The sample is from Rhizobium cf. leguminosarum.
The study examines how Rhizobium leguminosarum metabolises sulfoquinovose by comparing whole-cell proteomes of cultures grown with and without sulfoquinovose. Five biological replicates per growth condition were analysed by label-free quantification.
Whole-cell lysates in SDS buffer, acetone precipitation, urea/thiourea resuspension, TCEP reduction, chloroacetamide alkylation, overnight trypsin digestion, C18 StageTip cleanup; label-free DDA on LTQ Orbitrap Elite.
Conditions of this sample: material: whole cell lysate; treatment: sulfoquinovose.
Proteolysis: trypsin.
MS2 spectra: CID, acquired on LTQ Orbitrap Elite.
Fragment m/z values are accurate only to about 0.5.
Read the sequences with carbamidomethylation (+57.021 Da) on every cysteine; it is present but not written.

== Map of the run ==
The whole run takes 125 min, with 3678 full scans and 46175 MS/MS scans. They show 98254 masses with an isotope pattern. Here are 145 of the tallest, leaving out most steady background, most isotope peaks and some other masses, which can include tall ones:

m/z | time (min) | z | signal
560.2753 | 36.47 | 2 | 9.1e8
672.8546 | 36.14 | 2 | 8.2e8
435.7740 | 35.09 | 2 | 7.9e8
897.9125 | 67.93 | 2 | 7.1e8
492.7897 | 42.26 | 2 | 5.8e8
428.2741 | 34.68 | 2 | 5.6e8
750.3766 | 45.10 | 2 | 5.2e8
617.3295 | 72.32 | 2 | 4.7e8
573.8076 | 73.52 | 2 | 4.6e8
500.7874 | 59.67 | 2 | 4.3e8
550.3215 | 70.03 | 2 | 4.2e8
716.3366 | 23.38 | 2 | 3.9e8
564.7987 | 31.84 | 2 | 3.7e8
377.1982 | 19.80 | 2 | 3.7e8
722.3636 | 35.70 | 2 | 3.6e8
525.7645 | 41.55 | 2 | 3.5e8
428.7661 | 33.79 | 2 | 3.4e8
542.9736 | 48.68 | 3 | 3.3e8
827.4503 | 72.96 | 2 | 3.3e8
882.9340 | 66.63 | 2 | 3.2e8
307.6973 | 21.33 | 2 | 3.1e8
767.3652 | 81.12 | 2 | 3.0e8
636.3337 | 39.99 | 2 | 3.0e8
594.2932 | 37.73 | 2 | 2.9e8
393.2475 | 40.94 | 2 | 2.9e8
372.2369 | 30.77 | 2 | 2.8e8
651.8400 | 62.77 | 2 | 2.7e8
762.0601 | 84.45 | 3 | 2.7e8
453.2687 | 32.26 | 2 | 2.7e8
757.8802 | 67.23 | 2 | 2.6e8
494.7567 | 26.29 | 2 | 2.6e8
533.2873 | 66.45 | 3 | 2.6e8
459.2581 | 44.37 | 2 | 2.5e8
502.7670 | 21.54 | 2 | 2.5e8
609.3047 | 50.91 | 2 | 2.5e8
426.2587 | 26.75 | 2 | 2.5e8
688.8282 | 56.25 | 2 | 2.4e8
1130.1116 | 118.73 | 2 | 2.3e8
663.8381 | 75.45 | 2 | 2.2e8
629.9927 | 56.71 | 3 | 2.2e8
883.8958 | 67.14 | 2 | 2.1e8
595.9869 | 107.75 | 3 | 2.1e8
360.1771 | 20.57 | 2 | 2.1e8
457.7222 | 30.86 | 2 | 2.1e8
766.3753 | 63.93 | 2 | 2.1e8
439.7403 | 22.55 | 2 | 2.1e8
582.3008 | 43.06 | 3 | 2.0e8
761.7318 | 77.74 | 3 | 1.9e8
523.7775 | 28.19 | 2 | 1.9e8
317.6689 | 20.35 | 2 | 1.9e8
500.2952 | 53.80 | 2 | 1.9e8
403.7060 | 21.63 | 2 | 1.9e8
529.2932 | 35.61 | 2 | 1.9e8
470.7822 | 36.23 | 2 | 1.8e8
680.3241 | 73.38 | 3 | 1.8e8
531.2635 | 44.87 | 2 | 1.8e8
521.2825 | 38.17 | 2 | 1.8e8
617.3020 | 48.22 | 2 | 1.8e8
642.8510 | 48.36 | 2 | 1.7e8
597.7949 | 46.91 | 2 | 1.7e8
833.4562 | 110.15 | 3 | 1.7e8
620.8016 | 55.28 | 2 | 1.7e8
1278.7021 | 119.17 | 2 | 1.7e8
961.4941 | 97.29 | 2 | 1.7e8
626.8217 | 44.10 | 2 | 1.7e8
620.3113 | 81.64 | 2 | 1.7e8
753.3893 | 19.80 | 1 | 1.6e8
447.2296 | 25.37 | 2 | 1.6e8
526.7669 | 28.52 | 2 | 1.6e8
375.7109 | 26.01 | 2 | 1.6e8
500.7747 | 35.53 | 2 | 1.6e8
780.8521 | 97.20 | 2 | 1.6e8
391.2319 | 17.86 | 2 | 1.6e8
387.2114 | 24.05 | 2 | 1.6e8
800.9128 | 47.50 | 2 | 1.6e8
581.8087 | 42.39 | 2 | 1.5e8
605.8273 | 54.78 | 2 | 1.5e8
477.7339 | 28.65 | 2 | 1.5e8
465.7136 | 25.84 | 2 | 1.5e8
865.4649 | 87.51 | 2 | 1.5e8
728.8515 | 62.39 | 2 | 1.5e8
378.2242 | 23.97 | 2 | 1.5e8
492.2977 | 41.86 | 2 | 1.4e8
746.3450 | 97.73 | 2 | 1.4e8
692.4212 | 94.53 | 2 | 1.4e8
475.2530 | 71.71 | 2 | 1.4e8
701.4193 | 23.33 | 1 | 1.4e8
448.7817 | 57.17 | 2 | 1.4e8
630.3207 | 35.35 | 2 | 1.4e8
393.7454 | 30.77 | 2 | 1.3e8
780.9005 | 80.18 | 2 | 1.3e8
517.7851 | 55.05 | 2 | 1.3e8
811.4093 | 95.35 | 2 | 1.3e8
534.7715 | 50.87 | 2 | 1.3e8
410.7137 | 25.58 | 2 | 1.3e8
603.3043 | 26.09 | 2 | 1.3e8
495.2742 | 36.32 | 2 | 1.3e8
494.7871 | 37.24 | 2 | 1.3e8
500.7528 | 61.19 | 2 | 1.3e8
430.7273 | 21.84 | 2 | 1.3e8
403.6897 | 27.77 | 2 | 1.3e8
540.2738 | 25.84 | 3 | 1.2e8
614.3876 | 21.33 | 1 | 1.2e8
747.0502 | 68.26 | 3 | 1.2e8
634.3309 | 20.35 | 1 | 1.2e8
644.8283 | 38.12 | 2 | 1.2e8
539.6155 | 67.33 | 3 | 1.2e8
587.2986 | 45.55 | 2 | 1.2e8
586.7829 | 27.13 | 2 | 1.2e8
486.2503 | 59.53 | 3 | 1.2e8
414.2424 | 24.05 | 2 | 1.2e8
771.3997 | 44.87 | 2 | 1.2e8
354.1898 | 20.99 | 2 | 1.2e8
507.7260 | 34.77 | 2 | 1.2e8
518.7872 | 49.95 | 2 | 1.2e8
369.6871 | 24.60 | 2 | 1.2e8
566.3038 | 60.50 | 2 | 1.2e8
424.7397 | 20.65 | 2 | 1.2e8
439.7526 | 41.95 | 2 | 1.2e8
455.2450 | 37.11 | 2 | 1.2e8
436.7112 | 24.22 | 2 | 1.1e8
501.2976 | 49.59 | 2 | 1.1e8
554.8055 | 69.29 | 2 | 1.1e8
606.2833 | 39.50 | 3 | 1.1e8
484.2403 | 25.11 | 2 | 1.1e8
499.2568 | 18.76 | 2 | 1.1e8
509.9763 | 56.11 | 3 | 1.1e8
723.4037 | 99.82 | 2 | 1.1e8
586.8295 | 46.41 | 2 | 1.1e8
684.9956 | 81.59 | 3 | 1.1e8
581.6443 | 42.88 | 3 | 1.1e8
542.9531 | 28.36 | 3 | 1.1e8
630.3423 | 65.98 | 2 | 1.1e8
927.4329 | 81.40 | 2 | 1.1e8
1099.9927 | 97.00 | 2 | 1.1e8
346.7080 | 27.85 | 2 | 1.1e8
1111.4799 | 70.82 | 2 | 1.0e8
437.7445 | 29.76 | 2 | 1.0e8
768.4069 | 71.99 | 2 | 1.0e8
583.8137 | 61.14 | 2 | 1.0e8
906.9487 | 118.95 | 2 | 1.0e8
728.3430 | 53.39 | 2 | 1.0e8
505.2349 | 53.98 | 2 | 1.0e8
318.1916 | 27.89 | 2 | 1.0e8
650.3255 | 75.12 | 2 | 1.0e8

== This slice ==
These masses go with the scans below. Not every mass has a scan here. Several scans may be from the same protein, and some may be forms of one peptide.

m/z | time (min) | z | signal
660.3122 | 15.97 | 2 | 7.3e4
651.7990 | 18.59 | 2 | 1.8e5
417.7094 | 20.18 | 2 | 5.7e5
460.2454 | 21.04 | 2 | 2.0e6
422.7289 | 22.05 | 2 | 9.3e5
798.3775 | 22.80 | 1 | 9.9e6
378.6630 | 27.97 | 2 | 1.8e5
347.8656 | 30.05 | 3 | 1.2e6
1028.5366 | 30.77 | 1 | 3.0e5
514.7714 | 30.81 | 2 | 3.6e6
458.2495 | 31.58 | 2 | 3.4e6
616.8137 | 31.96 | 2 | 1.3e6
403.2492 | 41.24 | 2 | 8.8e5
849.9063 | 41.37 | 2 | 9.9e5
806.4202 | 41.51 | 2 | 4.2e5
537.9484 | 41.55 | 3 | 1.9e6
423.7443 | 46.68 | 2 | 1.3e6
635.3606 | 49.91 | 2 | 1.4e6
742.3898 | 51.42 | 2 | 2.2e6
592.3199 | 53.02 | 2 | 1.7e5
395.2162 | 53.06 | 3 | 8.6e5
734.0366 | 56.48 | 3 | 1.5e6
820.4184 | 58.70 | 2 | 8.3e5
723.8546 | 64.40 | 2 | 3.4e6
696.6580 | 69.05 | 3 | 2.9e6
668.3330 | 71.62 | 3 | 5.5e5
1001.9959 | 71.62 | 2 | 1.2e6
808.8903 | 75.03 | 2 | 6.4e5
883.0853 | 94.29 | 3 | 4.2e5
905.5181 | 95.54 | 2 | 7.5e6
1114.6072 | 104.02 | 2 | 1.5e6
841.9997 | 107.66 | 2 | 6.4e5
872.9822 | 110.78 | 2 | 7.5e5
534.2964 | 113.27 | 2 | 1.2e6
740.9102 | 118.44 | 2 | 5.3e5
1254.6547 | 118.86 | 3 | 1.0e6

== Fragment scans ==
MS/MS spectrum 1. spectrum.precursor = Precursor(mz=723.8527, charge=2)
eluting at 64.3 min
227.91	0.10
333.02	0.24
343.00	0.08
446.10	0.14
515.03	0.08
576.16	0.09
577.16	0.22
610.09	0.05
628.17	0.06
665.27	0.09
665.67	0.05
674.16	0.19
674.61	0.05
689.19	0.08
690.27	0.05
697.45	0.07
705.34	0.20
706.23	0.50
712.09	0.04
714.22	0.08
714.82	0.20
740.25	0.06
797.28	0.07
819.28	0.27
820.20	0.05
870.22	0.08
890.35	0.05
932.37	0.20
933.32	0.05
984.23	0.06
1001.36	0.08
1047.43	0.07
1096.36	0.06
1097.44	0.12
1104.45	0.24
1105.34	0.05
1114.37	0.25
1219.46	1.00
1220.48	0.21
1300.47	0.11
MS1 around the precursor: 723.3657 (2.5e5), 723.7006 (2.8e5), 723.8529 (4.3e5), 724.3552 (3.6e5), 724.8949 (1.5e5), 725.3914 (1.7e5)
Fragment matches: 333.02: y2; 446.10: y3; 577.16: y4; 705.34: y5; 819.28: y6; 932.37: y7; 1047.43: y8; 1104.45: y9; 1219.46: y10; 674.16: y11²⁺; 227.91: b2; 343.00: b3; 515.03: b5; 628.17: b6; 870.22: b8; 1001.36: b9; 1114.37: b10; 1300.47: b11; 665.27: y11-H2O²⁺; 984.23: b9-NH3; 1096.36: b10-H2O; 1097.44: b10-NH3; 714.22: a7; 714.82: precursor-H2O²⁺; 820.20: y6 M+1; 933.32: y7 M+1; 1105.34: y9 M+1; 1220.48: y10 M+1
Top hit: VQDGDLNQMIWK (confidence 0.99)
From: 5-carboxymethyl-2-hydroxymuconate isomerase (A4U53_23375, A0A179BRW7, Rhizobium leguminosarum)

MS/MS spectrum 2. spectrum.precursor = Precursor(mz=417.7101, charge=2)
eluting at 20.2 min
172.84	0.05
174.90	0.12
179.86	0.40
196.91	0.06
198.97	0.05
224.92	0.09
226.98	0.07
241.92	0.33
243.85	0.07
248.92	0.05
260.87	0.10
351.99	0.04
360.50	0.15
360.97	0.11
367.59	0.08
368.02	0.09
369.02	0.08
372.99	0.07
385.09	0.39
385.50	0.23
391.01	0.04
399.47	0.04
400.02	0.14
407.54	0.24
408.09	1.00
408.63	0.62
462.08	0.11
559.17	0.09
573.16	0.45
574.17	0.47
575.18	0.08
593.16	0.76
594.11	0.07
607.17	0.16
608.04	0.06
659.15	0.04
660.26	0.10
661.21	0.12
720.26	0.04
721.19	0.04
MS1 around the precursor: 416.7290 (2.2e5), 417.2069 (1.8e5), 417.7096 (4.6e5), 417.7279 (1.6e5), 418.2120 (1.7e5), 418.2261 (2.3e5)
Fragment matches: 174.90: y1; 391.01: y3; 462.08: y4; 593.16: y5; 721.19: y6; 360.97: y6²⁺; 241.92: b2; 660.26: b6; 224.92: b2-NH3; 408.63: precursor-H2O²⁺; 594.11: y5 M+1
Top hit: LQMASER (confidence 0.95)
From: Dehydrogenase (A4U53_11565, A0A179BZU9, Rhizobium leguminosarum)

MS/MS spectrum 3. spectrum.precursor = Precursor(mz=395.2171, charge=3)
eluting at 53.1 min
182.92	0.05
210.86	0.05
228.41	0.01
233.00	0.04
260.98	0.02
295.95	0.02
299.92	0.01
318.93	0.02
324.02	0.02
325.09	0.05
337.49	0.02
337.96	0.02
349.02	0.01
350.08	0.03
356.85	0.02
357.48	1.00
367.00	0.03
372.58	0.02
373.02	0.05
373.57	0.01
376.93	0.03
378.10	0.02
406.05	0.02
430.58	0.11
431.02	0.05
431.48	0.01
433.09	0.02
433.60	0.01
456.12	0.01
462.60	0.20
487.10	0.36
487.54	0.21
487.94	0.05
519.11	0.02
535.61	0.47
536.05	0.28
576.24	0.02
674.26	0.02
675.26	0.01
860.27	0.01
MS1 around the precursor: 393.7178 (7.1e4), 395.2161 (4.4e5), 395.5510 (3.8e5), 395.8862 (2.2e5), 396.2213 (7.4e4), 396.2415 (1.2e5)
Fragment matches: 674.26: y6; 337.96: y6²⁺; 430.58: y7²⁺; 487.10: y8²⁺; 535.61: y9²⁺; 357.48: y9³⁺; 675.26: y6 M+1
Top hit: LPLWFAHGSR (confidence 0.99)
From: Alpha/beta hydrolase (A4U53_19285, A0A179BUL7, Rhizobium leguminosarum)

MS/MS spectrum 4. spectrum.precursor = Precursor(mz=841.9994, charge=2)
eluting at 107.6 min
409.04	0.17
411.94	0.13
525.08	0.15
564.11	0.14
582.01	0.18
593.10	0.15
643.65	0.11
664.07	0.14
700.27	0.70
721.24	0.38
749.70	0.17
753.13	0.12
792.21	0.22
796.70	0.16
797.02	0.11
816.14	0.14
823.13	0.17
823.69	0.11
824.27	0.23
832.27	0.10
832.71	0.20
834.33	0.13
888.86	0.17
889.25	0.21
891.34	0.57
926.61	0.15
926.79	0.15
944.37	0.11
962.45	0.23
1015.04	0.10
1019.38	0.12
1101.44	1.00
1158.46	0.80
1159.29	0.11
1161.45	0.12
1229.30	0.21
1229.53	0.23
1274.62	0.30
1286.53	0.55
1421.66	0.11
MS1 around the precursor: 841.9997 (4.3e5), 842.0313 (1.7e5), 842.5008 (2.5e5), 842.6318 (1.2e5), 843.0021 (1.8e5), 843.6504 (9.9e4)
Fragment matches: 409.04: y3; 593.10: y5; 664.07: y6; 721.24: y7; 834.33: y8; 891.34: y9; 1101.44: y11; 1158.46: y12; 1229.53: y13; 1286.53: y14; 643.65: y14²⁺; 700.27: y15²⁺; 749.70: y16²⁺; 525.08: b6; 792.21: b9; 962.45: b11; 1019.38: b12; 1161.45: b14; 1274.62: b15; 1421.66: b16; 564.11: b7-H2O; 944.37: b11-H2O; 832.71: precursor-H2O²⁺; 1159.29: y12 M+1
Top hit: ALVIGAGPIGLGAAIFSR (confidence 0.65) / ALVIGAGPIGIGAAIFSR (confidence 0.30)
From: Dehydrogenase (A4U53_11565, A0A179BZU9, Rhizobium leguminosarum)

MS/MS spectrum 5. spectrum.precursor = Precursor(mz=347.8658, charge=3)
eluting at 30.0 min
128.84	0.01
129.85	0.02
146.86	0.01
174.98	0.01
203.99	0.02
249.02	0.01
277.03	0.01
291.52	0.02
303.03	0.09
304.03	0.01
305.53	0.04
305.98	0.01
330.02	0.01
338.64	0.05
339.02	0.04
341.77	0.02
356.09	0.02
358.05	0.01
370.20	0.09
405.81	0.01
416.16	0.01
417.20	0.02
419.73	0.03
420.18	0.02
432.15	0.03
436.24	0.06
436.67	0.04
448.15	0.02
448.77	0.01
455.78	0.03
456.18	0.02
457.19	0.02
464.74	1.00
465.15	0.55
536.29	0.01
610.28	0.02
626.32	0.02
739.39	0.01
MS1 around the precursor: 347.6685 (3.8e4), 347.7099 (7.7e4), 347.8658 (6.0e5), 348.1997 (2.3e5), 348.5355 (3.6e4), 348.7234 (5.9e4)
Fragment matches: 203.99: y2; 303.03: y3; 432.15: y4; 436.24: y7²⁺; 464.74: y8²⁺; 305.53: b5²⁺; 370.20: b6²⁺; 419.73: b7²⁺; 448.15: b8²⁺; 455.78: y8-H2O²⁺
Top hit: LGRPWEVGK (confidence 0.99)
From: 5-carboxymethyl-2-hydroxymuconate isomerase (A4U53_23375, A0A179BRW7, Rhizobium leguminosarum)

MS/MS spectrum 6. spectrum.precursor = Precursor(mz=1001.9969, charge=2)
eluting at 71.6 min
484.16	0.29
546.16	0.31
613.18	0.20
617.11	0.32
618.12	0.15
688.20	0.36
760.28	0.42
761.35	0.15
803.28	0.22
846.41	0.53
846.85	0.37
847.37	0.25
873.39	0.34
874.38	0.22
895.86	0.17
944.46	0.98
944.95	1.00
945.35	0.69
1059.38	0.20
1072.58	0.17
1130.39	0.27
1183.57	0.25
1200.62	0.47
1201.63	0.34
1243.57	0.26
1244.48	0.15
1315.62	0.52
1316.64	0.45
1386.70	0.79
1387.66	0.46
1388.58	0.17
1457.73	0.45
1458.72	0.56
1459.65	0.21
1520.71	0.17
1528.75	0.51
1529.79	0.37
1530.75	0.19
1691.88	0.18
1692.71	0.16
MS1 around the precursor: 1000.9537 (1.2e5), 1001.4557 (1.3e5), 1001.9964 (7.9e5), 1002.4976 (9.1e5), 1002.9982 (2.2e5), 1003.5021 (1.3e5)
Fragment matches: 484.16: y4; 613.18: y5; 760.28: y6; 873.39: y7; 944.46: y8; 1072.58: y9; 1200.62: y10; 1315.62: y11; 1386.70: y12; 1457.73: y13; 1528.75: y14; 1691.88: y15; 846.41: y15²⁺; 895.86: y16²⁺; 944.95: y17²⁺; 546.16: b5; 617.11: b6; 688.20: b7; 803.28: b8; 1059.38: b10; 1130.39: b11; 1243.57: b12; 1183.57: y10-NH3; 618.12: b6 M+1; 761.35: y6 M+1; 874.38: y7 M+1; 1201.63: y10 M+1; 1244.48: b12 M+1; 1316.64: y11 M+1; 1387.66: y12 M+1; 1529.79: y14 M+1; 1692.71: y15 M+1
Top hit: DPVYAAADQQALFESLHK (confidence 0.99)
From: Alpha/beta hydrolase (A4U53_19285, A0A179BUL7, Rhizobium leguminosarum)

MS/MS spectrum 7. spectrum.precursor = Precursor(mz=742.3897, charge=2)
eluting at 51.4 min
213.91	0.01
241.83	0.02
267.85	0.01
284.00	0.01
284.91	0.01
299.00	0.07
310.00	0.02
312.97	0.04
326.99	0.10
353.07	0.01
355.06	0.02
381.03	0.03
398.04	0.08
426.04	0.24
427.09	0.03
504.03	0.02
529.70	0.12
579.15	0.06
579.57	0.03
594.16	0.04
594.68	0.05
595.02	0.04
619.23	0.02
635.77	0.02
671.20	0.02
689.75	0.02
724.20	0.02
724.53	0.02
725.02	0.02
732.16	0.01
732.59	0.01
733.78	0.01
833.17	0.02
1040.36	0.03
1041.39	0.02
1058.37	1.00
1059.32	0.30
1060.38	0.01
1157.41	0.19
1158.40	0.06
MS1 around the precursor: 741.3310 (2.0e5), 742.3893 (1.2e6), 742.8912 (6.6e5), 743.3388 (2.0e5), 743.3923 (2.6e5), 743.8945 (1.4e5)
Fragment matches: 504.03: y4; 619.23: y5; 732.16: y6; 1058.37: y9; 529.70: y9²⁺; 1157.41: y10; 579.15: y10²⁺; 635.77: y11²⁺; 671.20: y12²⁺; 213.91: b3; 326.99: b4; 426.04: b5; 1040.36: y9-H2O; 310.00: b4-NH3; 299.00: a4; 398.04: a5; 427.09: b5 M+1; 1059.32: y9 M+1; 1158.40: y10 M+1
Top hit: AAAIVPQTLDEAER (confidence 0.99)
From: Pantothenate synthetase (panC, A0ABF7QUR3, Rhizobium leguminosarum)

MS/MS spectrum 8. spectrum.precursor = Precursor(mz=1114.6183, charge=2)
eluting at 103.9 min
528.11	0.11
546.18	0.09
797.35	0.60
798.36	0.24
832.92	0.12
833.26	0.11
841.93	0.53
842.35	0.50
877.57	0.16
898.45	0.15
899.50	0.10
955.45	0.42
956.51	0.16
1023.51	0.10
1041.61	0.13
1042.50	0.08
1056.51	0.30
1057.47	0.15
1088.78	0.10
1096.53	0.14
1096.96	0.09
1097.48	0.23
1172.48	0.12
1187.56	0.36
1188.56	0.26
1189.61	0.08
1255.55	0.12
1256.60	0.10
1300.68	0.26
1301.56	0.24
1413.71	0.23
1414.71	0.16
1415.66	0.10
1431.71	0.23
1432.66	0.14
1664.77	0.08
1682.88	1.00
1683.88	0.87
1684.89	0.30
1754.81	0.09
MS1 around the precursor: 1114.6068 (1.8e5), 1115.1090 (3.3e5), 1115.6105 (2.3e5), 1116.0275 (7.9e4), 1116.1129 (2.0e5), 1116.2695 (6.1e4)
Fragment matches: 898.45: y10; 955.45: y11; 1056.51: y12; 1187.56: y13; 1300.68: y14; 1413.71: y15; 1682.88: y18; 841.93: y18²⁺; 877.57: y19²⁺; 546.18: b5; 1041.61: b10; 1172.48: b11; 1431.71: b14; 1664.77: y18-H2O; 832.92: y18-H2O²⁺; 1023.51: b10-H2O; 1255.55: b12-H2O; 797.35: y9 or b8-H2O; 899.50: y10 M+1; 956.51: y11 M+1; 1042.50: b10 M+1; 1057.47: y12 M+1; 1188.56: y13 M+1; 1256.60: b12-H2O M+1; 1301.56: y14 M+1; 1414.71: y15 M+1; 1432.66: b14 M+1; 1683.88: y18 M+1
Top hit: LFTLAPGDIIMTGTPAGVGAVAR (confidence 0.90)
From: 5-carboxymethyl-2-hydroxymuconate isomerase (A4U53_23375, A0A179BRW7, Rhizobium leguminosarum)

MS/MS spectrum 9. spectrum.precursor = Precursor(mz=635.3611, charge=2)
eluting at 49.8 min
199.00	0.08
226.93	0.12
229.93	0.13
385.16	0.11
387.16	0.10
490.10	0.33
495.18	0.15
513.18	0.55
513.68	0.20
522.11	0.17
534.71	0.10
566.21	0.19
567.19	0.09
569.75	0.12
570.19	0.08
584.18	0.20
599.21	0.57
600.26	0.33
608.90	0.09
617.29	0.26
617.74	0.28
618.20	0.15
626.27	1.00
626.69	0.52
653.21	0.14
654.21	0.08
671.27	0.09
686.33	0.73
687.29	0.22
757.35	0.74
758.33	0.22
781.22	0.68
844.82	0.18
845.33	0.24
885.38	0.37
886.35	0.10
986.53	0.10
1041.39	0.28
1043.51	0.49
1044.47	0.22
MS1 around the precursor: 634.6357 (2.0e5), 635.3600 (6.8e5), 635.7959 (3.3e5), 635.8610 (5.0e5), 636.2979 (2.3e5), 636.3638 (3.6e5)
Fragment matches: 387.16: y3; 599.21: y5; 686.33: y6; 757.35: y7; 885.38: y8; 986.53: y9; 1043.51: y10; 522.11: y10²⁺; 385.16: b4; 513.18: b5; 584.18: b6; 671.27: b7; 569.75: y11-H2O²⁺; 495.18: b5-H2O; 566.21: b6-H2O; 653.21: b7-H2O; 199.00: a2; 626.27: precursor-H2O²⁺; 687.29: y6 M+1; 758.33: y7 M+1; 886.35: y8 M+1; 1044.47: y10 M+1
Top hit: LLGTQASPDLVR (confidence 0.50) / ILGTQASPDLVR (confidence 0.50)
From: DUF459 domain-containing protein (EHI47_38140, A0A444HHQ9, Rhizobium leguminosarum)

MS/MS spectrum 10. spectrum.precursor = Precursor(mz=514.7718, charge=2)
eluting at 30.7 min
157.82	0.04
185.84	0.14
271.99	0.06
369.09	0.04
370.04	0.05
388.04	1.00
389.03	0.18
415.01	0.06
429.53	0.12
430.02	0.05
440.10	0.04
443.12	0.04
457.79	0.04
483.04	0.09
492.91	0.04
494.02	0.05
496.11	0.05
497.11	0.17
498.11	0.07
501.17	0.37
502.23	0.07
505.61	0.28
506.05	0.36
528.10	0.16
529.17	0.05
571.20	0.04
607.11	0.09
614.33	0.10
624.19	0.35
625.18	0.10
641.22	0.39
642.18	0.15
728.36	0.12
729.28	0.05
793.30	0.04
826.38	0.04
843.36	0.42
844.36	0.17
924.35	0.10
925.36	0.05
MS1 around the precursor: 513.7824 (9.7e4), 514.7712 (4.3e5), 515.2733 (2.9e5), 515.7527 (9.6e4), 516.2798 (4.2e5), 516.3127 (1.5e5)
Fragment matches: 388.04: y4; 501.17: y5; 614.33: y6; 728.36: y7; 843.36: y8; 457.79: y9²⁺; 185.84: b2; 415.01: b4; 528.10: b5; 641.22: b6; 370.04: y4-H2O; 826.38: y8-NH3; 624.19: b6-NH3; 506.05: precursor-H2O²⁺; 389.03: y4 M+1; 502.23: y5 M+1; 529.17: b5 M+1; 625.18: b6-NH3 M+1; 642.18: b6 M+1; 729.28: y7 M+1; 844.36: y8 M+1
Top hit: NADNLLPSGK (confidence 0.99)
From: 5-carboxymethyl-2-hydroxymuconate isomerase (A4U53_23375, A0A179BRW7, Rhizobium leguminosarum)

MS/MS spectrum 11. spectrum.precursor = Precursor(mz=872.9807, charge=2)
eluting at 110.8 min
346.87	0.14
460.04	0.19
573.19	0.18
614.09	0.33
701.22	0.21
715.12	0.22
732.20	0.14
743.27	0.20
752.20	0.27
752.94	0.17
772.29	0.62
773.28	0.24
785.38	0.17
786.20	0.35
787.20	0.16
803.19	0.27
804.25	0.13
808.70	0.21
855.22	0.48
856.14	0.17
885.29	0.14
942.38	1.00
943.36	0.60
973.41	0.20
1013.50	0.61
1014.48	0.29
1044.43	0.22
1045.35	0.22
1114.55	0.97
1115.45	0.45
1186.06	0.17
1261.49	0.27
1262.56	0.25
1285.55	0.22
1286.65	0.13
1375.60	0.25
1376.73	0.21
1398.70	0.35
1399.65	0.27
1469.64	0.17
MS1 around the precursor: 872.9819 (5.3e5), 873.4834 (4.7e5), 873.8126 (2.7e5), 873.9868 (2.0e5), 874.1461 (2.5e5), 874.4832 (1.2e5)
Fragment matches: 460.04: y4; 573.19: y5; 701.22: y6; 772.29: y7; 885.29: y8; 942.38: y9; 1013.50: y10; 1114.55: y11; 1261.49: y12; 1375.60: y13; 752.20: y14²⁺; 732.20: b7; 803.19: b8; 973.41: b10; 1044.43: b11; 1285.55: b13; 1398.70: b14; 1469.64: b15; 743.27: y14-H2O²⁺; 614.09: b6-NH3; 715.12: b7-NH3; 786.20: b8-NH3; 773.28: y7 M+1; 787.20: b8-NH3 M+1; 804.25: b8 M+1; 943.36: y9 M+1; 1014.48: y10 M+1; 1115.45: y11 M+1; 1262.56: y12 M+1; 1286.65: b13 M+1; 1376.73: y13 M+1; 1399.65: b14 M+1
Top hit: GAIQNFTAGLAQLLAEK (confidence 0.99)
From: SDR family oxidoreductase (GGI64_005466, A0A7Z0J131, Rhizobium leguminosarum)

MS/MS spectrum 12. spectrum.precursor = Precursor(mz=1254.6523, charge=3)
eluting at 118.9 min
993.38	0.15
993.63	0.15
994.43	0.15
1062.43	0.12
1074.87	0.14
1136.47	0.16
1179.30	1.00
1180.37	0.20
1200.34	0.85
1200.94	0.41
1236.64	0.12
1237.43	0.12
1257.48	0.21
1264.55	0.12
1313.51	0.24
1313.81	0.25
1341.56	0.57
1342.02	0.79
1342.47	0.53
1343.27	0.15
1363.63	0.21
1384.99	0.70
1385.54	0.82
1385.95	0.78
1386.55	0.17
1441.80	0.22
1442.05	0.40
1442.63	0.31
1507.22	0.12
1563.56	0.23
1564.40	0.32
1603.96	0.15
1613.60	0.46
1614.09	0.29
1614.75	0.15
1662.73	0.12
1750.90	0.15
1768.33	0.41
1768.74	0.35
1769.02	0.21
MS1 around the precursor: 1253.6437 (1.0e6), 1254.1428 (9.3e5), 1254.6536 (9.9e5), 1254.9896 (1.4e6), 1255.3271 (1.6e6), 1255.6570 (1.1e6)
Fragment matches: 994.43: y19²⁺; 1200.34: y23²⁺; 1313.51: y25²⁺; 1342.02: y26²⁺; 1385.54: y27²⁺; 1442.05: y28²⁺; 1613.60: y31²⁺; 1662.73: y32²⁺; 1768.33: y34²⁺; 993.38: b9; 1363.63: b13
Top hit: VQPLVVDEISGIIPAIMAQAAQLAADRDGEDEVISK (confidence 0.90)
From: Cytokinin riboside 5'-monophosphate phosphoribohydrolase (B5P46_10490, A0A1L3Z9P7, Rhizobium leguminosarum)

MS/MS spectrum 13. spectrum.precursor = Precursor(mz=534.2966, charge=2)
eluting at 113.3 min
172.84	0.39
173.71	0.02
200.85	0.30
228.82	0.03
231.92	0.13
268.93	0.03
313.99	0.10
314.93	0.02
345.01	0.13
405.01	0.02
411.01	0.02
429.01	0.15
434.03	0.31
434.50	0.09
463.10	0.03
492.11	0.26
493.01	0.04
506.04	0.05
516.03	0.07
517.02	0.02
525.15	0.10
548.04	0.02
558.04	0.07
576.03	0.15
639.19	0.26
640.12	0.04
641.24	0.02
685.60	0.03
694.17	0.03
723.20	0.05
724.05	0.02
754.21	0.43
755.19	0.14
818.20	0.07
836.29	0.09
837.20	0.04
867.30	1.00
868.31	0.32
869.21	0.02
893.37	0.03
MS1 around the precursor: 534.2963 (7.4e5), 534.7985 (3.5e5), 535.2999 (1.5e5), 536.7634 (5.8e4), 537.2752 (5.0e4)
Fragment matches: 231.92: y2; 345.01: y3; 492.11: y4; 639.19: y5; 754.21: y6; 867.30: y7; 434.03: y7²⁺; 200.85: b2; 313.99: b3; 429.01: b4; 576.03: b5; 723.20: b6; 836.29: b7; 893.37: b8; 411.01: b4-H2O; 558.04: b5-H2O; 818.20: b7-H2O; 172.84: a2; 548.04: a5; 525.15: precursor-H2O²⁺; 493.01: y4 M+1; 640.12: y5 M+1; 724.05: b6 M+1; 755.19: y6 M+1; 837.20: b7 M+1; 868.31: y7 M+1
Top hit: SILDFFLGR (confidence 0.99)
From: DUF459 domain-containing protein (EHI47_38140, A0A444HHQ9, Rhizobium leguminosarum)

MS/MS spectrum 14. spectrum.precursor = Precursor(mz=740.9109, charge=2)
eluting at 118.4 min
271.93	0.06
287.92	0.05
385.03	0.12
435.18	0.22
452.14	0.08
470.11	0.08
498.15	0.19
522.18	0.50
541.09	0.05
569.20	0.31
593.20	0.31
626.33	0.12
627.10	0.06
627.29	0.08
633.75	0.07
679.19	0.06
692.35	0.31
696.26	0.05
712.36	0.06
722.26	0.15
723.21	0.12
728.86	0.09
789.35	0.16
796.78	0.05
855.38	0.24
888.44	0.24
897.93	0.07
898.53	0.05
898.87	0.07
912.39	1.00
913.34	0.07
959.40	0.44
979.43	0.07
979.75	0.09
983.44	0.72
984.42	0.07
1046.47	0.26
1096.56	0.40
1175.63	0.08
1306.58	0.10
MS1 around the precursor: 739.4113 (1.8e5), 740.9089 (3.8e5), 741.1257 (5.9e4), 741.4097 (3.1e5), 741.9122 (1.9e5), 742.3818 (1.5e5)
Fragment matches: 435.18: y3; 522.18: y4; 593.20: y5; 692.35: y6; 855.38: y7; 912.39: y8; 983.44: y9; 1096.56: y10; 633.75: y12²⁺; 271.93: b3; 385.03: b4; 498.15: b5; 569.20: b6; 626.33: b7; 789.35: b8; 888.44: b9; 959.40: b10; 1046.47: b11; 1306.58: b13; 1175.63: b12-H2O; 470.11: a5; 913.34: y8 M+1; 984.42: y9 M+1
Top hit: DVGLLAGYVASFLR (confidence 0.99)
From: Helix-turn-helix transcriptional regulator (A4A59_19970, A0A154IHP2, Rhizobium leguminosarum)

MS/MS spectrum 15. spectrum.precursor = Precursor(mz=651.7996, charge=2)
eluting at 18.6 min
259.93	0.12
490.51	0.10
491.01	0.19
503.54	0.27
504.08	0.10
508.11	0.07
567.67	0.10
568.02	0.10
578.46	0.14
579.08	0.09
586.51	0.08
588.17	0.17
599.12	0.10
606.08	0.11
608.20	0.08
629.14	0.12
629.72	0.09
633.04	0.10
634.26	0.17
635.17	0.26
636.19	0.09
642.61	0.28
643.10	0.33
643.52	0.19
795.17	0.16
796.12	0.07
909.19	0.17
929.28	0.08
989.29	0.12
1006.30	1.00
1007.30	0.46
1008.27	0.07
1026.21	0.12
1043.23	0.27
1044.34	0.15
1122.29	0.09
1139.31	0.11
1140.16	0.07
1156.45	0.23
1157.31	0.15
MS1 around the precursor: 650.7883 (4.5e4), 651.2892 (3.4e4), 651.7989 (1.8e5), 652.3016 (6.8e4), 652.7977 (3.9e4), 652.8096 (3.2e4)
Fragment matches: 259.93: y2; 635.17: y5; 795.17: y6; 909.19: y7; 1006.30: y8; 503.54: y8²⁺; 567.67: y9²⁺; 508.11: b5; 929.28: b8; 1043.23: b9; 1156.45: b10; 989.29: y8-NH3; 491.01: b5-NH3; 1026.21: b9-NH3; 1139.31: b10-NH3; 643.10: precursor-H2O²⁺; 636.19: y5 M+1; 796.12: y6 M+1; 1007.30: y8 M+1; 1044.34: b9 M+1; 1140.16: b10-NH3 M+1; 1157.31: b10 M+1
Top hit: [-17.0265]-QGKPNCCTNIK (confidence 0.99)
From: Dehydrogenase (A4U53_11565, A0A179BZU9, Rhizobium leguminosarum)

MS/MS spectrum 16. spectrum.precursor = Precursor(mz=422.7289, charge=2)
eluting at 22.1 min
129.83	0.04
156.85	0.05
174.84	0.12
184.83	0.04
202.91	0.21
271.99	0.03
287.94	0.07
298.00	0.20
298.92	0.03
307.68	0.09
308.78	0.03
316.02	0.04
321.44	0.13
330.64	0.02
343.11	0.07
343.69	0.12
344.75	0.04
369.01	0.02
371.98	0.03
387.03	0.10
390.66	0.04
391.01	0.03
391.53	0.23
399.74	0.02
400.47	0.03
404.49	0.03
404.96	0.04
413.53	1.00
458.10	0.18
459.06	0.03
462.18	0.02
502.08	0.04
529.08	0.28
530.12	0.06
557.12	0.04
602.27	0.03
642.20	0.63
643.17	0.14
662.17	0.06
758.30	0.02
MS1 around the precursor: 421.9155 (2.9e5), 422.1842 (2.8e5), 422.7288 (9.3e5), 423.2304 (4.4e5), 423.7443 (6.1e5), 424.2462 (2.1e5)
Fragment matches: 271.99: y2; 343.11: y3; 458.10: y4; 529.08: y5; 642.20: y6; 321.44: y6²⁺; 202.91: b2; 316.02: b3; 387.03: b4; 502.08: b5; 298.00: b3-H2O; 369.01: b4-H2O; 174.84: y1 or a2; 413.53: precursor-H2O²⁺; 459.06: y4 M+1; 530.12: y5 M+1; 643.17: y6 M+1
Top hit: TTLADAPR (confidence 0.99)
From: Dehydrogenase (A4U53_11565, A0A179BZU9, Rhizobium leguminosarum)

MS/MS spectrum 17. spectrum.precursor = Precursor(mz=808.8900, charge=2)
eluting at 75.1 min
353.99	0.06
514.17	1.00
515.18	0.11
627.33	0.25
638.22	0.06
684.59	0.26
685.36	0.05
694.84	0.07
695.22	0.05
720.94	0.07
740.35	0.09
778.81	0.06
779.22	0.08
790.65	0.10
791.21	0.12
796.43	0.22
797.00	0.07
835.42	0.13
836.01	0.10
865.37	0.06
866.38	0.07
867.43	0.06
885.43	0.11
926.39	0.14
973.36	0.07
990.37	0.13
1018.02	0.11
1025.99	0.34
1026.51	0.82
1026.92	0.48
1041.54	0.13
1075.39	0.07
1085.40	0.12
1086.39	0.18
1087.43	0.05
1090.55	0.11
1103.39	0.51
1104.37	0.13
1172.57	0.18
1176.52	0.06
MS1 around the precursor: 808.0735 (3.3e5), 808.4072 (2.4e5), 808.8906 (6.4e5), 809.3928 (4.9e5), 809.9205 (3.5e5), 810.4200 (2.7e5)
Fragment matches: 514.17: y4; 627.33: y5; 740.35: y6; 926.39: y8; 1041.54: y9; 1172.57: y10; 990.37: b9; 1103.39: b10; 973.36: b9-NH3; 1085.40: b10-H2O; 1086.39: b10-NH3; 1075.39: a10; 515.18: y4 M+1; 1087.43: b10-NH3 M+1; 1104.37: b10 M+1
Top hit: ANCVMDGELLPLER (confidence 0.90)
From: Diacylglycerol kinase (A4U53_13320, A0A179BZ10, Rhizobium leguminosarum)

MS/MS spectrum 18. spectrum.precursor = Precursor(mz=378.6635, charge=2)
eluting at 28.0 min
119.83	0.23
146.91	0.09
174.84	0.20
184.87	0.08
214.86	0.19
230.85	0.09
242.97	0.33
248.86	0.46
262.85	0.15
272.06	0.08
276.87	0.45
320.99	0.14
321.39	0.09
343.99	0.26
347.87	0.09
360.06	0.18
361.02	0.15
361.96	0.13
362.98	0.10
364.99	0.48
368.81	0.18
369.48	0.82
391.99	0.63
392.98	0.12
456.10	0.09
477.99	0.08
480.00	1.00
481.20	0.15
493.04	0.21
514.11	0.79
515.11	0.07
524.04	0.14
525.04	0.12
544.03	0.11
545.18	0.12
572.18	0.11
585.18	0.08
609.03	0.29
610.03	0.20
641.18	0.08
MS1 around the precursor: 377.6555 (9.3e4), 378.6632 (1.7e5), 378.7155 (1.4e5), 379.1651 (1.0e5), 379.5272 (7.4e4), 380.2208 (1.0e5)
Fragment matches: no ion series assigned
Top hit: none found

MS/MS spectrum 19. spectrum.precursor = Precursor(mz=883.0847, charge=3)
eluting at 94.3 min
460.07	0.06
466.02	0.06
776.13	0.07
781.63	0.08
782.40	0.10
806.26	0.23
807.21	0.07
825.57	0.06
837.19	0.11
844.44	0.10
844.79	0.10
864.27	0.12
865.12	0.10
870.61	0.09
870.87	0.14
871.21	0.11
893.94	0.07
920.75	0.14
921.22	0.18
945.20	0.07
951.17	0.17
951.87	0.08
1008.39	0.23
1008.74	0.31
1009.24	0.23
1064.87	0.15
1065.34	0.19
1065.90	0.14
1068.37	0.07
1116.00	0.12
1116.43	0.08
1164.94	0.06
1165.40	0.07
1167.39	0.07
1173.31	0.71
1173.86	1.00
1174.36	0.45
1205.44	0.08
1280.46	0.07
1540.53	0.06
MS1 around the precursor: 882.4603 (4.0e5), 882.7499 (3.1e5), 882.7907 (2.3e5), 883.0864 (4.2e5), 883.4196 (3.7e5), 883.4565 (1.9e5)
Fragment matches: no ion series assigned
Top hit: unidentified

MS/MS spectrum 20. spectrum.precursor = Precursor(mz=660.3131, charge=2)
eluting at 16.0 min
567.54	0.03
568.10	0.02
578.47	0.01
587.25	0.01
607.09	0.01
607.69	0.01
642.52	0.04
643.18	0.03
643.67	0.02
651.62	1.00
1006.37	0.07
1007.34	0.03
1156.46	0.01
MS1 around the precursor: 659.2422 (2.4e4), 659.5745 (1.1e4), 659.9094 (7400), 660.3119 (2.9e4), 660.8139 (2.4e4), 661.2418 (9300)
Fragment matches: 1006.37: y8; 1156.46: b10-NH3; 651.62: precursor-H2O²⁺; 1007.34: y8 M+1
Top hit: QGKPNCCTNIK (confidence 0.90)
From: Dehydrogenase (A4U53_11565, A0A179BZU9, Rhizobium leguminosarum)

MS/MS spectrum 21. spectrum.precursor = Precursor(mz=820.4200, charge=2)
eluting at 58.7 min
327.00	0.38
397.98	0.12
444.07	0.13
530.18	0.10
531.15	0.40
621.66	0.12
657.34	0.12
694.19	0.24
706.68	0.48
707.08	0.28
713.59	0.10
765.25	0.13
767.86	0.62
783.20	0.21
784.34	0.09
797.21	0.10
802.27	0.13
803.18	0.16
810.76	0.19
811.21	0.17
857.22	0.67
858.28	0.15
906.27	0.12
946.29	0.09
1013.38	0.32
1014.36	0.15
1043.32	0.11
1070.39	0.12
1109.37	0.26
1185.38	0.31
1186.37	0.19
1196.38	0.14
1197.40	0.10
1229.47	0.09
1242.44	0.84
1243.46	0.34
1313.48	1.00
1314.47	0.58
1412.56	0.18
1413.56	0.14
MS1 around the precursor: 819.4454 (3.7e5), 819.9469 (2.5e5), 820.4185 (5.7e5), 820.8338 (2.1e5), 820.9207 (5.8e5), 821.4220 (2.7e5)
Fragment matches: 444.07: y4; 531.15: y5; 694.19: y6; 857.22: y7; 1013.38: y9; 1070.39: y10; 1185.38: y11; 1242.44: y12; 621.66: y12²⁺; 1313.48: y13; 657.34: y13²⁺; 1412.56: y14; 706.68: y14²⁺; 327.00: b3; 397.98: b4; 783.20: b9; 946.29: b10; 1109.37: b11; 1196.38: b12; 765.25: b9-H2O; 811.21: precursor-H2O²⁺; 784.34: b9 M+1; 858.28: y7 M+1; 1014.36: y9 M+1; 1186.37: y11 M+1; 1197.40: b12 M+1; 1243.46: y12 M+1; 1314.47: y13 M+1; 1413.56: y14 M+1
Top hit: NLVAGN[+0.9840]GGVYYSPTVK (confidence 0.98)
From: Alpha/beta hydrolase (A4U53_19285, A0A179BUL7, Rhizobium leguminosarum)

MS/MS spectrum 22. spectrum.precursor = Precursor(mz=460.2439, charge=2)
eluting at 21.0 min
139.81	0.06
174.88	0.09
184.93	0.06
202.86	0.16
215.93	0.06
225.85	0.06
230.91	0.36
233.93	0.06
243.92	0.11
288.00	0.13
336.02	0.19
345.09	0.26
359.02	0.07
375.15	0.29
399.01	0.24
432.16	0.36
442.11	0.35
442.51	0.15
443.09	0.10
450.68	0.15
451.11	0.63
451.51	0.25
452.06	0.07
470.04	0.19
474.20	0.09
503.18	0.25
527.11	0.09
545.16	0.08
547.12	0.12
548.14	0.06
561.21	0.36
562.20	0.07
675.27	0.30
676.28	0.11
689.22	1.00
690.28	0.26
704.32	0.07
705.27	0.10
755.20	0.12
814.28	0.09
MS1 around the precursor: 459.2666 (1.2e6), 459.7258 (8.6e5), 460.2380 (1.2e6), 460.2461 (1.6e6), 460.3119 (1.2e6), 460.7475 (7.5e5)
Fragment matches: 174.88: y1; 288.00: y2; 375.15: y3; 474.20: y4; 561.21: y5; 689.22: y6; 345.09: y6²⁺; 230.91: b2; 359.02: b3; 545.16: b5; 527.11: b5-H2O; 202.86: a2; 451.11: precursor-H2O²⁺; 562.20: y5 M+1; 690.28: y6 M+1
Top hit: TEQSVSIR (confidence 0.85)
From: Cytokinin riboside 5'-monophosphate phosphoribohydrolase (B5P46_10490, A0A1L3Z9P7, Rhizobium leguminosarum)

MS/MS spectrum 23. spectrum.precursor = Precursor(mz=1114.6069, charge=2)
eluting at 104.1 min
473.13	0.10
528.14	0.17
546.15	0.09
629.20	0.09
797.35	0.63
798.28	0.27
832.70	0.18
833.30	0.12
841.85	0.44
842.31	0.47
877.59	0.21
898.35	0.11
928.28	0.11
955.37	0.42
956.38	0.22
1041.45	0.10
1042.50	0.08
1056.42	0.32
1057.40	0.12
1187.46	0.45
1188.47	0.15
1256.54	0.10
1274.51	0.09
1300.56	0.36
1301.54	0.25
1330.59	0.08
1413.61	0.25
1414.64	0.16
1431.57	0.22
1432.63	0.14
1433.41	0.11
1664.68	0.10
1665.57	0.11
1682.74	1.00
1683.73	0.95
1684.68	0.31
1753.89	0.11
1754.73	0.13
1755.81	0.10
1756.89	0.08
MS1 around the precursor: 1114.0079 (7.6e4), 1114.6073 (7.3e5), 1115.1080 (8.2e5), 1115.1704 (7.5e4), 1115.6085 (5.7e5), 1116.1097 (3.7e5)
Same precursor as scan 8 and at about the same time. Recurring here: scan 8's y11, y12, y13, y14, y15, y18, y18²⁺ and y19²⁺.
Fragment matches: 473.13: y5; 629.20: y7; 797.35: y9; 898.35: y10; 955.37: y11; 1056.42: y12; 1187.46: y13; 1300.56: y14; 1413.61: y15; 1682.74: y18; 842.31: y18²⁺; 1753.89: y19; 877.59: y19²⁺; 546.15: b5; 928.28: b9; 1041.45: b10; 1330.59: b13; 1431.57: b14; 1755.81: b18; 1664.68: y18-H2O; 528.14: b5-H2O; 798.28: y9 M+1; 956.38: y11 M+1; 1042.50: b10 M+1; 1057.40: y12 M+1; 1188.47: y13 M+1; 1301.54: y14 M+1; 1414.64: y15 M+1; 1432.63: b14 M+1; 1665.57: y18-H2O M+1; 1683.73: y18 M+1; 1754.73: y19 M+1; 1756.89: b18 M+1
Top hit: LFTLAPGDIIMTGTPAGVGAVAR (confidence 0.99)
From: 5-carboxymethyl-2-hydroxymuconate isomerase (A4U53_23375, A0A179BRW7, Rhizobium leguminosarum)

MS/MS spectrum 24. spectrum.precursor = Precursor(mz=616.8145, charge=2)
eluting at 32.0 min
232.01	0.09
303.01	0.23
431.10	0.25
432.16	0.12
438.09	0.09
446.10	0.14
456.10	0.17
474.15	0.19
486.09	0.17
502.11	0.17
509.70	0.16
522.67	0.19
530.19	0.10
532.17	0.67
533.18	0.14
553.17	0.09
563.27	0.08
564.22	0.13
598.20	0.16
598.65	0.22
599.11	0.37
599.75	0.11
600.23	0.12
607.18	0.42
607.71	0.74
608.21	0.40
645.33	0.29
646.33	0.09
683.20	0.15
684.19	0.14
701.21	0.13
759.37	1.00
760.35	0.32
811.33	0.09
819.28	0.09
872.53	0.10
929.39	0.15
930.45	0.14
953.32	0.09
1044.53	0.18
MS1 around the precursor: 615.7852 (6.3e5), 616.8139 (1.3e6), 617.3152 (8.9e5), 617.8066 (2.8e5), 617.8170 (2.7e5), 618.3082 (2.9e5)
Fragment matches: 232.01: y2; 303.01: y3; 431.10: y4; 532.17: y5; 645.33: y6; 759.37: y7; 872.53: y8; 929.39: y9; 1044.53: y10; 522.67: y10²⁺; 474.15: b5; 701.21: b7; 456.10: b5-H2O; 683.20: b7-H2O; 446.10: a5; 607.71: precursor-H2O²⁺; 533.18: y5 M+1; 646.33: y6 M+1; 760.35: y7 M+1
Top hit: TSDGINLTQAGR (confidence 0.99)
From: DUF459 domain-containing protein (EHI47_38140, A0A444HHQ9, Rhizobium leguminosarum)

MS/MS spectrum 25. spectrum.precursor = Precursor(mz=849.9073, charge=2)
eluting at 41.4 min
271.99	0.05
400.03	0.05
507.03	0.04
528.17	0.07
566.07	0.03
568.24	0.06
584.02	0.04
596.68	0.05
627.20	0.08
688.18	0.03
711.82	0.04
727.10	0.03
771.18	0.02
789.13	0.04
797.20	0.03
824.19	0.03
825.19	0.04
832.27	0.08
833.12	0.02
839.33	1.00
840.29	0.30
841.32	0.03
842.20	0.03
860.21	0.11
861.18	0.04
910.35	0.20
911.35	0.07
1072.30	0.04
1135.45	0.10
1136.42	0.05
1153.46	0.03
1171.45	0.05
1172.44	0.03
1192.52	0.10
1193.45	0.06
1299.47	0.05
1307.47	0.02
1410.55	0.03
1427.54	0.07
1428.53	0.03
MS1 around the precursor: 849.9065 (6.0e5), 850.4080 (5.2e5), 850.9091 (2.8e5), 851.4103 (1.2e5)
Fragment matches: 271.99: y2; 400.03: y3; 528.17: y4; 627.20: y5; 839.33: y7; 910.35: y8; 1135.45: y10; 568.24: y10²⁺; 1192.52: y11; 596.68: y11²⁺; 1307.47: y12; 711.82: y13²⁺; 507.03: b4; 789.13: b7; 860.21: b8; 1072.30: b10; 1171.45: b11; 1299.47: b12; 1427.54: b13; 771.18: b7-H2O; 1153.46: b11-H2O; 1410.55: b13-NH3; 832.27: a8; 840.29: y7 M+1; 861.18: b8 M+1; 911.35: y8 M+1; 1136.42: y10 M+1; 1172.44: b11 M+1; 1193.45: y11 M+1; 1428.53: b13 M+1
Top hit: YLDDGPQAPDVQQPR (confidence 0.99)
From: DUF459 domain-containing protein (EHI47_38140, A0A444HHQ9, Rhizobium leguminosarum)

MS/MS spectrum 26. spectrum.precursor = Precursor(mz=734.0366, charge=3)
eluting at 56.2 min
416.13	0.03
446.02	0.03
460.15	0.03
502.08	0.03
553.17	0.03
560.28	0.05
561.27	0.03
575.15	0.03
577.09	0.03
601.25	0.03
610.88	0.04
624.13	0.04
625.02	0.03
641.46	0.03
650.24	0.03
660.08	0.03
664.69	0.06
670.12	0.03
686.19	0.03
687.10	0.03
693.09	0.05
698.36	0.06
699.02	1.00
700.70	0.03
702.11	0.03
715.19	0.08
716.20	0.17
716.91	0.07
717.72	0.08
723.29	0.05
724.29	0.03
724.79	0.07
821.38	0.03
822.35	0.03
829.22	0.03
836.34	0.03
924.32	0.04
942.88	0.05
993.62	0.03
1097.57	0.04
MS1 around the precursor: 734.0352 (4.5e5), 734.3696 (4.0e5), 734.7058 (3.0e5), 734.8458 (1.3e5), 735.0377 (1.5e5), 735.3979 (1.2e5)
Fragment matches: no ion series assigned
Top hit: none found

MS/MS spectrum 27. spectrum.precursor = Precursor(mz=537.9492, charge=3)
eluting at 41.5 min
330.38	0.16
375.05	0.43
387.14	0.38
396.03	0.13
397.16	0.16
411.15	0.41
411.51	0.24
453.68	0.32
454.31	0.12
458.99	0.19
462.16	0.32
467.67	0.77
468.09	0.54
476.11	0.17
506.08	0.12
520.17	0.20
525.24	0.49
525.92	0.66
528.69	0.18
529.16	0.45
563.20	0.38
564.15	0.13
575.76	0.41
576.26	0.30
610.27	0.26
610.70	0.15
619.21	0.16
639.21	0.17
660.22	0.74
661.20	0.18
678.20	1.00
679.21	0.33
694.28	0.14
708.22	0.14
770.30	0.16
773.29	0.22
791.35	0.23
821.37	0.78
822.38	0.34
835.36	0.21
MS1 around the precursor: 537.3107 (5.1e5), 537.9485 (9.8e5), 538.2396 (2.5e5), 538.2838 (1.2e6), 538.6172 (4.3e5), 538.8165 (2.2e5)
Fragment matches: 375.05: y3; 462.16: y4; 563.20: y5; 678.20: y6; 791.35: y7; 396.03: y7²⁺; 708.22: b7; 821.37: b8; 411.15: b8²⁺; 467.67: b9²⁺; 525.24: b10²⁺; 575.76: b11²⁺; 619.21: b12²⁺; 773.29: y7-H2O; 610.27: b12-H2O²⁺; 564.15: y5 M+1; 679.21: y6 M+1; 822.38: b8 M+1
Top hit: IAGHEVTLLDTSAER (confidence 0.90)
From: Dehydrogenase (A4U53_11565, A0A179BZU9, Rhizobium leguminosarum)

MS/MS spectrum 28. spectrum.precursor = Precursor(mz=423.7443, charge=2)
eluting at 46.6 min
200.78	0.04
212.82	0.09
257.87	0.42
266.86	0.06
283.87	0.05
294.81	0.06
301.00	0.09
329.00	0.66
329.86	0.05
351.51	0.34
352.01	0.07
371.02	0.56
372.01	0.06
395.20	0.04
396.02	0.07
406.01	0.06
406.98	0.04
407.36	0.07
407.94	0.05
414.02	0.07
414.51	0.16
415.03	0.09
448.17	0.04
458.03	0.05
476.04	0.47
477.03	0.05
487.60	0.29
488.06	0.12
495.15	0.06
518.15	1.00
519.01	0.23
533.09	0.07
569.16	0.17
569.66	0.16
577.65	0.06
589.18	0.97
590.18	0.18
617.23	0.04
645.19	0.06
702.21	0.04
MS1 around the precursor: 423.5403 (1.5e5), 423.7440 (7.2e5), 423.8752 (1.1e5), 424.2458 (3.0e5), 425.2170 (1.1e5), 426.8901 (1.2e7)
Fragment matches: no ion series assigned
Top hit: no confident match

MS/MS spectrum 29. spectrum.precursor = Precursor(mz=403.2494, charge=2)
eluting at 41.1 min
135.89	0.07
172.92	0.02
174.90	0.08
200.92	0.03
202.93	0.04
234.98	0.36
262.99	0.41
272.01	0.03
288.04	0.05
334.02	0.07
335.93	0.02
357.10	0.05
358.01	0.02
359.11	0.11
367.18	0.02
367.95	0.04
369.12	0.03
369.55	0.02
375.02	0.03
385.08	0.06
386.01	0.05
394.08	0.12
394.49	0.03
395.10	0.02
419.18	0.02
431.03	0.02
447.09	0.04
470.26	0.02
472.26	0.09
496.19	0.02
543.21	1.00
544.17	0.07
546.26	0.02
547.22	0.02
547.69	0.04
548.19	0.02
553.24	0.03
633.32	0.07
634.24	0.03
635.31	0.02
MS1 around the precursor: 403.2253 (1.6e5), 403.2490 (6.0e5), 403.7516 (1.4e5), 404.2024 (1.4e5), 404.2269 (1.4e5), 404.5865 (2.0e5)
Fragment matches: 174.90: y1; 288.04: y2; 359.11: y3; 472.26: y4; 543.21: y5; 272.01: y5²⁺; 262.99: b2; 334.02: b3; 447.09: b4; 234.98: a2; 419.18: a4; 394.08: precursor-H2O²⁺; 544.17: y5 M+1
Top hit: YVALAIR (confidence 0.90) / YVALALR (confidence 0.05)
From: Alpha/beta hydrolase (A4U53_19285, A0A179BUL7, Rhizobium leguminosarum)

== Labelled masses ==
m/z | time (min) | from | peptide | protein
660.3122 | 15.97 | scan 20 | QGKPNCCTNIK | Dehydrogenase (A0A179BZU9)
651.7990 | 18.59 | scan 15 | [-17.0265]-QGKPNCCTNIK | Dehydrogenase (A0A179BZU9)
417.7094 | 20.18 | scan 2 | LQMASER | Dehydrogenase (A0A179BZU9)
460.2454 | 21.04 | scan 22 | TEQSVSIR | Cytokinin riboside 5'-monophosphate phosphoribohydrolase (A0A1L3Z9P7)
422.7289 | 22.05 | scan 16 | TTLADAPR | Dehydrogenase (A0A179BZU9)
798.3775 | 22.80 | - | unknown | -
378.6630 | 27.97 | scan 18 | unknown | -
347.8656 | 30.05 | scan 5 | LGRPWEVGK | 5-carboxymethyl-2-hydroxymuconate isomerase (A0A179BRW7)
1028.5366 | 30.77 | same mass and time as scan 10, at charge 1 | NADNLLPSGK | 5-carboxymethyl-2-hydroxymuconate isomerase (A0A179BRW7)
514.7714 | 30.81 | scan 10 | NADNLLPSGK | 5-carboxymethyl-2-hydroxymuconate isomerase (A0A179BRW7)
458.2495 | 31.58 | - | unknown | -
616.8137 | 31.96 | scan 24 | TSDGINLTQAGR | DUF459 domain-containing protein (A0A444HHQ9)
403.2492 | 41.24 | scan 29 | YVALAIR | Alpha/beta hydrolase (A0A179BUL7)
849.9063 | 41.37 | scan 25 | YLDDGPQAPDVQQPR | DUF459 domain-containing protein (A0A444HHQ9)
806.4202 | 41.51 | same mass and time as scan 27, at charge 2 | IAGHEVTLLDTSAER | Dehydrogenase (A0A179BZU9)
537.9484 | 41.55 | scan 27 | IAGHEVTLLDTSAER | Dehydrogenase (A0A179BZU9)
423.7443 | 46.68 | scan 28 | unknown | -
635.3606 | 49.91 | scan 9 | LLGTQASPDLVR (I or L uncertain) | DUF459 domain-containing protein (A0A444HHQ9)
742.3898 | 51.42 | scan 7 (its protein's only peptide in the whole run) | AAAIVPQTLDEAER | panC (rests on one peptide)
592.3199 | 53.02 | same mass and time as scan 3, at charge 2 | LPLWFAHGSR | Alpha/beta hydrolase (A0A179BUL7)
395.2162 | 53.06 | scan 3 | LPLWFAHGSR | Alpha/beta hydrolase (A0A179BUL7)
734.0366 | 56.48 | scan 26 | unknown | -
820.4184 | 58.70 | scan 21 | NLVAGN[+0.9840]GGVYYSPTVK | Alpha/beta hydrolase (A0A179BUL7)
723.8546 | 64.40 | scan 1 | VQDGDLNQMIWK | 5-carboxymethyl-2-hydroxymuconate isomerase (A0A179BRW7)
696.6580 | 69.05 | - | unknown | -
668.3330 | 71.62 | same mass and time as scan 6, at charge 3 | DPVYAAADQQALFESLHK | Alpha/beta hydrolase (A0A179BUL7)
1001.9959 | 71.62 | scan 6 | DPVYAAADQQALFESLHK | Alpha/beta hydrolase (A0A179BUL7)
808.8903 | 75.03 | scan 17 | ANCVMDGELLPLER | Diacylglycerol kinase (A0A179BZ10)
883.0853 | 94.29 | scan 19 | unknown | -
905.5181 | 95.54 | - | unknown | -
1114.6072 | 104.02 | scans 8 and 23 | LFTLAPGDIIMTGTPAGVGAVAR | 5-carboxymethyl-2-hydroxymuconate isomerase (A0A179BRW7)
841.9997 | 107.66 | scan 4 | ALVIGAGPIGLGAAIFSR (I or L uncertain) | Dehydrogenase (A0A179BZU9)
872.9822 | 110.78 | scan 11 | GAIQNFTAGLAQLLAEK | SDR family oxidoreductase (A0A7Z0J131)
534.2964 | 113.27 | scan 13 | SILDFFLGR | DUF459 domain-containing protein (A0A444HHQ9)
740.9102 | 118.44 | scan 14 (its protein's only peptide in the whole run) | DVGLLAGYVASFLR | Helix-turn-helix transcriptional regulator (A0A154IHP2) (rests on one peptide)
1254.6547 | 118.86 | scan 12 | VQPLVVDEISGIIPAIMAQAAQLAADRDGEDEVISK | Cytokinin riboside 5'-monophosphate phosphoribohydrolase (A0A1L3Z9P7)

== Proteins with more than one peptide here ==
- Scans 1, 5, 8, 10 and 23: 4 peptides of 5-carboxymethyl-2-hydroxymuconate isomerase (A4U53_23375, A0A179BRW7, Rhizobium leguminosarum). These scans cover residues 59-68, 126-134, 168-179 and 190-212 of its 231 residues.
- Scans 2, 4, 15, 16, 20 and 27: 5 peptides of Dehydrogenase (A4U53_11565, A0A179BZU9, Rhizobium leguminosarum). These scans cover residues 97-107, 163-202 and 311-318 of its 339 residues.
- Scans 3, 6, 21 and 29: 4 peptides of Alpha/beta hydrolase (A4U53_19285, A0A179BUL7, Rhizobium leguminosarum). These scans cover residues 84-90, 148-163 and 238-265 of its 299 residues.
- Scans 9, 13, 24 and 25: 4 peptides of DUF459 domain-containing protein (EHI47_38140, A0A444HHQ9, Rhizobium leguminosarum). These scans cover residues 45-53, 55-69, 283-294 and 308-319 of its 403 residues.
- Scans 12 and 22: 2 peptides of Cytokinin riboside 5'-monophosphate phosphoribohydrolase (B5P46_10490, A0A1L3Z9P7, Rhizobium leguminosarum). These scans cover residues 2-9 and 171-206 of its 207 residues.